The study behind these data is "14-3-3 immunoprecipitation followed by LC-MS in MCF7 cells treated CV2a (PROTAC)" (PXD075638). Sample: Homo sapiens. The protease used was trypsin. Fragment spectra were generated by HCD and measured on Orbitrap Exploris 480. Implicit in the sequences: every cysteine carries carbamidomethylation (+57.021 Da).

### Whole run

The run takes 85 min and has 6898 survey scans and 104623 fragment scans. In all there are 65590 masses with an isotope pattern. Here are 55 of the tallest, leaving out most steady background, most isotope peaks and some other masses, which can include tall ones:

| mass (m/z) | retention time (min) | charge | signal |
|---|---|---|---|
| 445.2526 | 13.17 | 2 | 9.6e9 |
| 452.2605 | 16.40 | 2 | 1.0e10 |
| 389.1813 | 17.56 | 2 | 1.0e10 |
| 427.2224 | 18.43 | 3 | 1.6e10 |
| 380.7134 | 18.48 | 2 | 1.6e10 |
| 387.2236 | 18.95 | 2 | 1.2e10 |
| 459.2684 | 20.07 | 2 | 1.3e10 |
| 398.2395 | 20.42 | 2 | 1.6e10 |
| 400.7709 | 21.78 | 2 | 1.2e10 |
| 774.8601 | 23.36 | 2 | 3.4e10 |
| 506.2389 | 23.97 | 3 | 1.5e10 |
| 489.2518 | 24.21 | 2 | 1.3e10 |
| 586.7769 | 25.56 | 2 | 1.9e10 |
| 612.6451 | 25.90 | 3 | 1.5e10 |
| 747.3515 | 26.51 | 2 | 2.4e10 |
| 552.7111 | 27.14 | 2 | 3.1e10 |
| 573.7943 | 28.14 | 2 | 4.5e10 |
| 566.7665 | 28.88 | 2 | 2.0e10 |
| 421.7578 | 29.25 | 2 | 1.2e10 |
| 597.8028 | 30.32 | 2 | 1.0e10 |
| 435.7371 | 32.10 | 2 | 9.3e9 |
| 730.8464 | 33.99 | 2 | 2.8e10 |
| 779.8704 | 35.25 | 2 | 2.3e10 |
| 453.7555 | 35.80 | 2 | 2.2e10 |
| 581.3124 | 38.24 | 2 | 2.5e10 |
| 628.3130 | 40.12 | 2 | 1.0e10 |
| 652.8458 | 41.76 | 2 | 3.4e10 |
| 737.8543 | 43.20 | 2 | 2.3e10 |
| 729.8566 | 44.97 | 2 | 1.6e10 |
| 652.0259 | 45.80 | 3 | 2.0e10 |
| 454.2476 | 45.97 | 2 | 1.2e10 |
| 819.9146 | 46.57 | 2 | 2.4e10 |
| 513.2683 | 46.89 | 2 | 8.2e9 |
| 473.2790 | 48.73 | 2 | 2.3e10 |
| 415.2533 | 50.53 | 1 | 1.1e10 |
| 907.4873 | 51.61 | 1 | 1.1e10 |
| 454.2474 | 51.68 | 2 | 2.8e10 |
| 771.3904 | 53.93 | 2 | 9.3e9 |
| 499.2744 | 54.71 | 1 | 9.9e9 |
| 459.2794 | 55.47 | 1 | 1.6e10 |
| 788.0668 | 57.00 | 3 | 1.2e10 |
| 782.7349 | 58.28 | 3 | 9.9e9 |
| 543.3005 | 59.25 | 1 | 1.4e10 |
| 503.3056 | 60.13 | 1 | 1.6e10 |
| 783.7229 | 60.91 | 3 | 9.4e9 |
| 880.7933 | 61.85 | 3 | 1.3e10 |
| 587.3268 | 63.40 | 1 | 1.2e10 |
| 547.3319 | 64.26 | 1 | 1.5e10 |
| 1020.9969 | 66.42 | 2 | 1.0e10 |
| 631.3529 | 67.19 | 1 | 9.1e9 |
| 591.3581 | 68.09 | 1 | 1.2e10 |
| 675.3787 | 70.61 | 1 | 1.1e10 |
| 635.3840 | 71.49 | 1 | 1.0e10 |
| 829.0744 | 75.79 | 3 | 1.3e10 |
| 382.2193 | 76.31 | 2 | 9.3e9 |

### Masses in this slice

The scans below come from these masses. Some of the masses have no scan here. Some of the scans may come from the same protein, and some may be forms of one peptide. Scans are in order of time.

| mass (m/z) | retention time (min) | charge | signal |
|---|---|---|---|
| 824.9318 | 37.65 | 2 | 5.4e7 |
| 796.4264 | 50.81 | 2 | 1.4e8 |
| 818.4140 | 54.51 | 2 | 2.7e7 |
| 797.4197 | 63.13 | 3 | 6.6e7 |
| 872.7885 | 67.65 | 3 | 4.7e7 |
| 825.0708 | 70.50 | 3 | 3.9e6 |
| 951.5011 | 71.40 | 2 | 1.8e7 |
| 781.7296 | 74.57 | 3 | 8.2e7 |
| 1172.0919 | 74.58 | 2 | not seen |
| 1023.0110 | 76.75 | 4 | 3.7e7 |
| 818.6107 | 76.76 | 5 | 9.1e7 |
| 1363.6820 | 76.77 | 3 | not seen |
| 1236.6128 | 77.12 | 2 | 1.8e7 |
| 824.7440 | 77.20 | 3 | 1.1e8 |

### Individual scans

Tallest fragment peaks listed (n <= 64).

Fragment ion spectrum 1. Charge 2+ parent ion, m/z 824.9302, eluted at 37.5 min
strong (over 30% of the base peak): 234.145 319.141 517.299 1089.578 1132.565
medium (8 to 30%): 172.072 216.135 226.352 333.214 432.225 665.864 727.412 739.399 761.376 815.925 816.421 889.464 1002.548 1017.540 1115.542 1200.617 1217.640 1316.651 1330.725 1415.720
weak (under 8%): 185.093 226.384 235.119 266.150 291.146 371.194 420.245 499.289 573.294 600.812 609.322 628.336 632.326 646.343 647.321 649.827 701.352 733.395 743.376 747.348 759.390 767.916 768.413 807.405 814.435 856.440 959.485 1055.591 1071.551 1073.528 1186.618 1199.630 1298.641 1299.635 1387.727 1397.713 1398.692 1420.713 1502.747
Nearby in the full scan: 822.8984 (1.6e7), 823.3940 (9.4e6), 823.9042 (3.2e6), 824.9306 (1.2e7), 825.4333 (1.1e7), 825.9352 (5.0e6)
Best hit: unassigned

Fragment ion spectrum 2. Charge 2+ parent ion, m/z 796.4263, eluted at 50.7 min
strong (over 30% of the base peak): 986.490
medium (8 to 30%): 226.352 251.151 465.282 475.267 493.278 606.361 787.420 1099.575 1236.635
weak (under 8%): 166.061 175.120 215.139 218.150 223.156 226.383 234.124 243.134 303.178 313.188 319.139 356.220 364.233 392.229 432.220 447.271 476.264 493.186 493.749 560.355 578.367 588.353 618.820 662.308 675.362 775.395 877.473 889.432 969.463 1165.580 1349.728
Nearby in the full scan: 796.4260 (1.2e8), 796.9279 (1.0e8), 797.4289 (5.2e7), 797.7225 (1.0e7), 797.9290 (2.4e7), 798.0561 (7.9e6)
Best hit: EILHLPNLTEEQR (99%)
Assigned peaks: {"y8": 986.49, "y9": 1099.58, "b4": 493.28, "b5": 606.36, "LH internal": 251.15, "b4-H2O": 475.27, "p-H2O^2+": 787.42, "y10": 1236.64, "a4": 465.28, "y10^2+": 618.82, "LH-CO internal": 223.16, "a5": 578.37, "ILH internal": 364.23, "b2": 243.13, "y2": 303.18, "a2": 215.14, "y11^2+": 675.36, "b5-H2O": 588.35, "y8-NH3": 969.46, "y5": 662.31, "y7": 889.43, "y1": 175.12, "y11": 1349.73, "y3": 432.22, "y6": 775.40, "y8^2+": 493.75, "b3": 356.22}

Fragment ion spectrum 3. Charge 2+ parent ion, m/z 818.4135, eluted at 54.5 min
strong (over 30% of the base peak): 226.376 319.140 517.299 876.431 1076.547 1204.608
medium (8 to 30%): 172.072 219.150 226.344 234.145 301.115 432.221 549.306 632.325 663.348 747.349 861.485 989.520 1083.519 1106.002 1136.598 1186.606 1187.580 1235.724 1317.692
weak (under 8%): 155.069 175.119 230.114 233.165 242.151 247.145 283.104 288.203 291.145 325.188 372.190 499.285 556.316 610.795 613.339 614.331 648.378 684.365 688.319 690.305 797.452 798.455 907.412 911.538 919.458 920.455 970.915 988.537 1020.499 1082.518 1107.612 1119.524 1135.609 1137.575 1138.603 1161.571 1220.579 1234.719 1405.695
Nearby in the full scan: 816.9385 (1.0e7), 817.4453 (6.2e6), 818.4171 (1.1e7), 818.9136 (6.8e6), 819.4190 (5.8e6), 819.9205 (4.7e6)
Best hit: no reliable match

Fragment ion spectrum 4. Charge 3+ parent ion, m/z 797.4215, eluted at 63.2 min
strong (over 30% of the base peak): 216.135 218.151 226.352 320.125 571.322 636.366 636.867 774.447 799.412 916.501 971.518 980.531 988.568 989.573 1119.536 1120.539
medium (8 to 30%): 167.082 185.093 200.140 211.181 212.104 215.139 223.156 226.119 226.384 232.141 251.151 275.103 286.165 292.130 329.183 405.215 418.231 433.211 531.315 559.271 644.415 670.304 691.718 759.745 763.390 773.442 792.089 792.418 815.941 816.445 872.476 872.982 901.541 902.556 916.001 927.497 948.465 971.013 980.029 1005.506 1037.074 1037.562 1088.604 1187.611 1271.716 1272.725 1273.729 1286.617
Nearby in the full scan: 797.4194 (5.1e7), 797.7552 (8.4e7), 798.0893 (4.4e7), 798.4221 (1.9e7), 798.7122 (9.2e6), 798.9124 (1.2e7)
Best hit: N[+0.9840]GFIQSLKDDPSVSKEILAEAK (90%)
Assigned peaks: {"y2": 218.15, "b3": 320.13, "b10": 1119.54, "y12^2+": 636.37, "y9": 988.57, "y7": 773.44, "a3": 292.13, "y2-H2O": 200.14, "y4": 418.23, "a4": 405.22, "b4": 433.21, "y5": 531.32, "y3-H2O": 329.18, "y12": 1271.72, "y8": 901.54, "y18-NH3^2+": 971.01}

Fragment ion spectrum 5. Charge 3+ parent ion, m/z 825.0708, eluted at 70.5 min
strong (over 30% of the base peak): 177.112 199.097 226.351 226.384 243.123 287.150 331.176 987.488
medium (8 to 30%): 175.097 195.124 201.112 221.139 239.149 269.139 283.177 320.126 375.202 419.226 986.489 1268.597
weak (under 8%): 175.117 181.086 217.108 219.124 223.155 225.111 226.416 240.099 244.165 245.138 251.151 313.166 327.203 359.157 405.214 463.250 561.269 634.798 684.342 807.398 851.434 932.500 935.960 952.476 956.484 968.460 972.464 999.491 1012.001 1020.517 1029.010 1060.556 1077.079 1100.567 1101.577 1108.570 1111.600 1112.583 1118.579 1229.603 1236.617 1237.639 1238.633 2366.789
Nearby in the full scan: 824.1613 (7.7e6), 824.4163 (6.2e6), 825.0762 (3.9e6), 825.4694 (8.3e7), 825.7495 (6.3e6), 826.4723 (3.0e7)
Best hit: EQQNAFYEILHLPN[+0.9840]LTEEQR (35%); else something else (65%)
Assigned peaks: {"y8": 987.49, "y9 isotope": 1101.58, "y10 isotope": 1238.63, "y9": 1100.57, "y10": 1237.64, "y1": 175.12, "b2-H2O": 240.10, "y18^2+": 1108.57, "y4": 561.27, "b10": 1236.62}

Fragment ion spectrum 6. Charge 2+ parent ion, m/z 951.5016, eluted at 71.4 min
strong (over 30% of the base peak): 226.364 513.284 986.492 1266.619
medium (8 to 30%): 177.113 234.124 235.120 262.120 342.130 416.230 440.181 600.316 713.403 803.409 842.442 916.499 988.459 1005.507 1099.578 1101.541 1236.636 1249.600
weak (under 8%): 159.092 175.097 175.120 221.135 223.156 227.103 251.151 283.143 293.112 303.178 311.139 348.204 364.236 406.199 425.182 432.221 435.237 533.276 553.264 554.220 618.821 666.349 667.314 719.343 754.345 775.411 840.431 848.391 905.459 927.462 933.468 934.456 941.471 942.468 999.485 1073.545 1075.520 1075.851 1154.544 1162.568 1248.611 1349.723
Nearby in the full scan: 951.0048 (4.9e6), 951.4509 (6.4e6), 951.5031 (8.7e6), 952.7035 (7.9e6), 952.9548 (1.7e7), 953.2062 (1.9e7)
Against scan 2, this peptide measures about 310.15 Da heavier. Shared peaks include scan 2's y1, y2, y3, y8, y9, y10, y10^2+ and y11. Shifted by that mass: that scan's b4 to 803.41 (b6 here), b5 to 916.50 (b7 here).
Best hit: FYEILHLPNLTEEQR (90%)
Assigned peaks: {"y8": 986.49, "y10": 1236.64, "y9": 1099.58, "b7": 916.50, "b6": 803.41, "b3": 440.18, "y11": 1349.72, "HLP internal": 348.20, "a2": 283.14, "b4": 553.26, "b2": 311.14, "y1": 175.12, "y2": 303.18, "a6": 775.41, "y10^2+": 618.82, "ILH internal": 364.24, "y3": 432.22, "b5": 666.35, "YEI internal": 406.20}

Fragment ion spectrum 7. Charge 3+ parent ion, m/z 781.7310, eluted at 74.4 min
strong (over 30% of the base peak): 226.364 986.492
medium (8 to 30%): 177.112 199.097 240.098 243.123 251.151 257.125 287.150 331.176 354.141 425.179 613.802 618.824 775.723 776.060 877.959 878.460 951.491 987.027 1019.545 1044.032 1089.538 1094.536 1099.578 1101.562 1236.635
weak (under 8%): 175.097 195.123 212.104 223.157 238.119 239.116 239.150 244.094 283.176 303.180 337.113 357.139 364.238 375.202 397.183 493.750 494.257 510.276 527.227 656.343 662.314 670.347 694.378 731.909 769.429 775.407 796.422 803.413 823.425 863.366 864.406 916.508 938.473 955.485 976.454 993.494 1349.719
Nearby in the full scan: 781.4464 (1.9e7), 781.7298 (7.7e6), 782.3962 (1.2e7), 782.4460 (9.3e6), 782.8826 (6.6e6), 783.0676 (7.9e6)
Relative to scan 6, this peptide measures about 441.18 Da heavier. Recurring here: scan 6's y2, y8, y9, y10, y10^2+ and y11.
Best hit: QQNAFYEILHLPNLTEEQR (99%)
Assigned peaks: {"y8": 986.49, "b3-NH3": 354.14, "y9": 1099.58, "b4-NH3": 425.18, "y14^2+ isotope": 878.46, "p-NH3^3+": 776.06, "y10": 1236.64, "y14^2+": 877.96, "b2-NH3": 240.10, "b10-H2O^2+": 613.80, "y15^2+": 951.49, "b9-H2O": 1089.54, "p-H2O^3+": 775.72, "y17^2+": 1044.03, "y16^2+": 987.03, "LH internal": 251.15, "b2": 257.13, "y10^2+": 618.82, "y2": 303.18, "b11-H2O^2+": 670.35, "y13^2+": 796.42, "ILH internal": 364.24, "y5": 662.31, "b8-H2O": 976.45, "b7-H2O": 863.37, "y11": 1349.72, "LH-CO internal": 223.16, "y6": 775.41, "y8^2+ isotope": 494.26, "b2-H2O": 239.12, "y8^2+": 493.75, "PN internal": 212.10, "y12^2+": 731.91}

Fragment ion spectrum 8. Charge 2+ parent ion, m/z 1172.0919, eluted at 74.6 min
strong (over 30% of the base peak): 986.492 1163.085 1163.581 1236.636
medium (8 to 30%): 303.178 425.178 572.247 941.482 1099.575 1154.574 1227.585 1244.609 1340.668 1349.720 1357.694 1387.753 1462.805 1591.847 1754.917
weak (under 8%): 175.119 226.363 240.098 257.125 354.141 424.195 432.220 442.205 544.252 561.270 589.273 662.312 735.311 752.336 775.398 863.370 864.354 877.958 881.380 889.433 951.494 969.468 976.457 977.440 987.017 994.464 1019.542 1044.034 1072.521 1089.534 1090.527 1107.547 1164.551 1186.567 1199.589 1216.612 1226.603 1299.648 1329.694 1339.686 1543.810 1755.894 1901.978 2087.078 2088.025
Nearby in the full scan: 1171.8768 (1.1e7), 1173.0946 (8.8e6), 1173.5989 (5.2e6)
The same neutral mass as scan 7, at another charge and at about the same time. The peaks in common include that scan's y8, y9, y10, y11, y14^2+, y15^2+, y16^2+ and y17^2+.
Best hit: QQNAFYEILHLPNLTEEQR (99%)
Assigned peaks: {"p-NH3^2+": 1163.58, "y8": 986.49, "y10": 1236.64, "p-H2O^2+": 1163.09, "y9": 1099.58, "y11": 1349.72, "b11": 1357.69, "b10": 1244.61, "b4-NH3": 425.18, "y2": 303.18, "y14": 1754.92, "b11-NH3": 1340.67, "y12": 1462.81, "y13": 1591.85, "b10-NH3": 1227.59, "b5-NH3": 572.25, "y1": 175.12, "b3-NH3": 354.14, "b7-NH3": 864.35, "b8-NH3": 977.44, "y15": 1901.98, "b6-NH3": 735.31, "b8": 994.46, "b9": 1107.55, "y17^2+": 1044.03, "b7": 881.38, "b2": 257.13, "y5": 662.31, "y3": 432.22, "b4": 442.21, "b5": 589.27, "b11-H2O": 1339.69, "b9-NH3": 1090.53, "y4": 561.27, "b2-NH3": 240.10, "b4-H2O": 424.20, "a11": 1329.69, "y8-NH3": 969.47, "b10-H2O": 1226.60, "y15^2+": 951.49, "y7": 889.43, "b9-H2O": 1089.53, "y16^2+": 987.02, "a10": 1216.61, "b7-H2O": 863.37, "b6": 752.34, "y14^2+": 877.96, "y6": 775.40, "b8-H2O": 976.46}

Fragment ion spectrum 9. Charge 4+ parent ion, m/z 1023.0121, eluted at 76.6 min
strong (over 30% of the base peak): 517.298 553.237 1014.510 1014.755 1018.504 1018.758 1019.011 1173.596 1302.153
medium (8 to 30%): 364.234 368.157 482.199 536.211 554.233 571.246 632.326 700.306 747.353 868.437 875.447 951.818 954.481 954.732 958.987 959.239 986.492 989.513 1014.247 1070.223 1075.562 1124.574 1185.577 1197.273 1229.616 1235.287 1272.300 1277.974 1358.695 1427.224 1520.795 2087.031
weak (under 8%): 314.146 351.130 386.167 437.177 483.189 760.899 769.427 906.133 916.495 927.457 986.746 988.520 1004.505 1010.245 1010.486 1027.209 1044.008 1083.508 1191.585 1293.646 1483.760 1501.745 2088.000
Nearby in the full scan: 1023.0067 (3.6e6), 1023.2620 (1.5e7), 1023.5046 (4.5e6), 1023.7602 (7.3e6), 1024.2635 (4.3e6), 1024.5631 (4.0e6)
Best hit: EQQNAFYEILHLPNLTEEQRN[+0.9840]GFIQSLKDDPSVSK (85%); else EQQNAFYEILHLPN[+0.9840]LTEEQRNGFIQSLKDDPSVSK (10%)
Assigned peaks for the leading candidate: {"y5": 517.30, "p-NH3^4+ isotope": 1019.01, "y23^2+": 1302.15, "p-NH3^4+": 1018.76, "b5-H2O": 553.24, "y30^3+": 1173.60, "p-H2O^4+": 1018.50, "y32^3+": 1235.29, "y29^3+": 1124.57, "b3-H2O": 368.16, "y14": 1520.80, "y31^3+": 1197.27, "y33^3+": 1277.97, "y24^2+": 1358.70, "y25^2+": 1427.22, "b4-H2O": 482.20, "y23^3+": 868.44, "y25^3+": 951.82, "y6": 632.33, "y28^3+": 1070.22, "ILH internal": 364.23, "y8": 875.45, "y26^3+": 989.51, "b5": 571.25, "y7": 747.35, "b6-H2O": 700.31, "y10": 1075.56, "b30^3+": 1191.59, "y24^3+": 906.13, "y23-NH3^2+": 1293.65, "y9": 988.52, "y14^2+": 760.90, "b3": 386.17, "b4-NH3": 483.19, "y27^3+": 1027.21, "y26^2+": 1483.76, "QNA internal": 314.15}

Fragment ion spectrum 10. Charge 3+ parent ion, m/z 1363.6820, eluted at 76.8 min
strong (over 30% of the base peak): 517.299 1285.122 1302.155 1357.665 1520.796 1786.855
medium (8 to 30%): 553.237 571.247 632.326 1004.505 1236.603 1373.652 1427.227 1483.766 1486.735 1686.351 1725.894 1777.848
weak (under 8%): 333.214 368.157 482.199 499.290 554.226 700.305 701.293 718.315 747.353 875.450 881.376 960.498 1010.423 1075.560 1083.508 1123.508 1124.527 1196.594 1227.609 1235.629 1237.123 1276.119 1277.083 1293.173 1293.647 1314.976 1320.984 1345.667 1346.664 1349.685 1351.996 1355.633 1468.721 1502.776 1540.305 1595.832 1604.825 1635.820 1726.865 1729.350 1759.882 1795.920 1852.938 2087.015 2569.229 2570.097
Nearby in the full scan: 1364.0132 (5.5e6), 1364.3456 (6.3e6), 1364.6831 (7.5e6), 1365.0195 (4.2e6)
Same neutral mass as scan 9, at another charge and at about the same time. The peaks in common include scan 9's y6, y7, y8, y10, y14, y23^2+, y25^2+ and y26^2+.
Best hit: EQQNAFYEILHLPNLTEEQRN[+0.9840]GFIQSLKDDPSVSK (95%)
Assigned peaks: {"y5": 517.30, "y23^2+": 1302.16, "y14": 1520.80, "b21^2+": 1285.12, "b30^2+": 1786.86, "p-H2O^3+": 1357.67, "b12": 1486.74, "y25^2+": 1427.23, "b11": 1373.65, "y6": 632.33, "y26^2+": 1483.77, "b5-H2O": 553.24, "b10": 1236.60, "y29^2+": 1686.35, "b30-H2O^2+": 1777.85, "b5": 571.25, "b29^2+": 1729.35, "b9": 1123.51, "y30^2+": 1759.88, "y28^2+": 1604.83, "y27^2+": 1540.31, "y23-NH3^2+": 1293.65, "b21-H2O^2+": 1276.12, "y7": 747.35, "b8": 1010.42, "b6": 718.32, "b21": 2569.23, "y5-H2O": 499.29, "y15": 1635.82, "b12-H2O": 1468.72, "y8": 875.45, "b3-H2O": 368.16, "b6-H2O": 700.31, "b20^2+": 1227.61, "y17^2+": 960.50, "y21^2+": 1196.59, "b5-NH3": 554.23, "b7": 881.38, "y24-H2O^2+": 1349.69, "b11-H2O": 1355.63, "b6-NH3": 701.29, "y3": 333.21, "y10": 1075.56, "y14-H2O": 1502.78, "y28-H2O^2+": 1595.83, "b4-H2O": 482.20}

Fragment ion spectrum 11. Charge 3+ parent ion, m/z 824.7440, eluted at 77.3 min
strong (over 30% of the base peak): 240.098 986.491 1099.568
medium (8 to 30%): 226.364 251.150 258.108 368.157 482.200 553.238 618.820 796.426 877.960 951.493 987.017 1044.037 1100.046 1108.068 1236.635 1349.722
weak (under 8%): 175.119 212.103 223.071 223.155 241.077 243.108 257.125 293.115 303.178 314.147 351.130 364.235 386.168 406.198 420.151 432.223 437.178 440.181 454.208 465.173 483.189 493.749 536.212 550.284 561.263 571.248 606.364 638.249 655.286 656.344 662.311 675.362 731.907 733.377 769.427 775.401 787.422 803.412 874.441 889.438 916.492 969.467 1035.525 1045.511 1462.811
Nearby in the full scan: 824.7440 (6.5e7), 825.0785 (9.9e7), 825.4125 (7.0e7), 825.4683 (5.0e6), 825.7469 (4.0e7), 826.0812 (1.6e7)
Compared with scan 7, this peptide measures about 129.04 Da heavier. The peaks in common include scan 7's y10^2+, y11, y12^2+, y13^2+, y14^2+, y15^2+, y16^2+ and y17^2+. Moved by the same mass: that scan's b2 to 386.17 (b3 here).
Best hit: EQQNAFYEILHLPNLTEEQR (99%)
Assigned peaks: {"y8": 986.49, "y9": 1099.57, "b2-H2O": 240.10, "b5-H2O": 553.24, "y15^2+": 951.49, "y14^2+": 877.96, "y10": 1236.64, "y17^2+": 1044.04, "y16^2+": 987.02, "b2": 258.11, "b3-H2O": 368.16, "y18^2+": 1108.07, "y11": 1349.72, "b4-H2O": 482.20, "y13^2+": 796.43, "y10^2+": 618.82, "LH internal": 251.15, "y2": 303.18, "PN internal": 212.10, "QN internal": 243.11, "ILH internal": 364.24, "y5": 662.31, "y12^2+": 731.91, "y6": 775.40, "y11^2+": 675.36, "y8^2+": 493.75, "QQ internal": 257.13, "YE internal": 293.12, "FYE internal": 440.18, "b4-NH3": 483.19, "y7": 889.44, "LH-CO internal": 223.16, "y8-NH3": 969.47, "y17-NH3^2+": 1035.53, "QNA internal": 314.15, "b5": 571.25, "b3": 386.17, "y13-H2O^2+": 787.42, "YEI internal": 406.20, "y12": 1462.81, "y3": 432.22, "y1": 175.12, "y4": 561.26}

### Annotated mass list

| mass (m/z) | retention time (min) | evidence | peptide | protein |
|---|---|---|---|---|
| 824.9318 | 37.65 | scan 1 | no label | - |
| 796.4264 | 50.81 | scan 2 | EILHLPNLTEEQR | spa of Staphylococcus aureus, a contaminant |
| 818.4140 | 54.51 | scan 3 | no label | - |
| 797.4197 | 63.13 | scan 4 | N[+0.9840]GFIQSLKDDPSVSKEILAEAK | spa of Staphylococcus aureus, a contaminant |
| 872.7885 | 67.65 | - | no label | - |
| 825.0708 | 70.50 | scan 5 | EQQNAFYEILHLPN[+0.9840]LTEEQR (only a guess) | spa of Staphylococcus aureus, a contaminant, if the peptide is right |
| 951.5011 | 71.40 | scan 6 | FYEILHLPNLTEEQR | spa of Staphylococcus aureus, a contaminant |
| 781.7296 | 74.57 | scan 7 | QQNAFYEILHLPNLTEEQR | spa of Staphylococcus aureus, a contaminant |
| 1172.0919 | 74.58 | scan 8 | QQNAFYEILHLPNLTEEQR | spa of Staphylococcus aureus, a contaminant |
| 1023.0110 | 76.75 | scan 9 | EQQNAFYEILHLPNLTEEQRN[+0.9840]GFIQSLKDDPSVSK (site uncertain) | spa of Staphylococcus aureus, a contaminant |
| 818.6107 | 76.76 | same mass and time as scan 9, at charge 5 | EQQNAFYEILHLPNLTEEQRN[+0.9840]GFIQSLKDDPSVSK (site uncertain) | spa of Staphylococcus aureus, a contaminant |
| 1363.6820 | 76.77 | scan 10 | EQQNAFYEILHLPNLTEEQRN[+0.9840]GFIQSLKDDPSVSK | spa of Staphylococcus aureus, a contaminant |
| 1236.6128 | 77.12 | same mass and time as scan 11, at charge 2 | EQQNAFYEILHLPNLTEEQR | spa of Staphylococcus aureus, a contaminant |
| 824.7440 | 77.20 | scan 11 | EQQNAFYEILHLPNLTEEQR | spa of Staphylococcus aureus, a contaminant |

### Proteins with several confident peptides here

- Scans 2, 4, 6, 7, 8, 9, 10 and 11: 6 peptides of Immunoglobulin G-binding protein A (spa, P38507, Staphylococcus aureus), a common contaminant. These scans cover residues 277-318 of its 508 residues. Scan 5 may belong here too.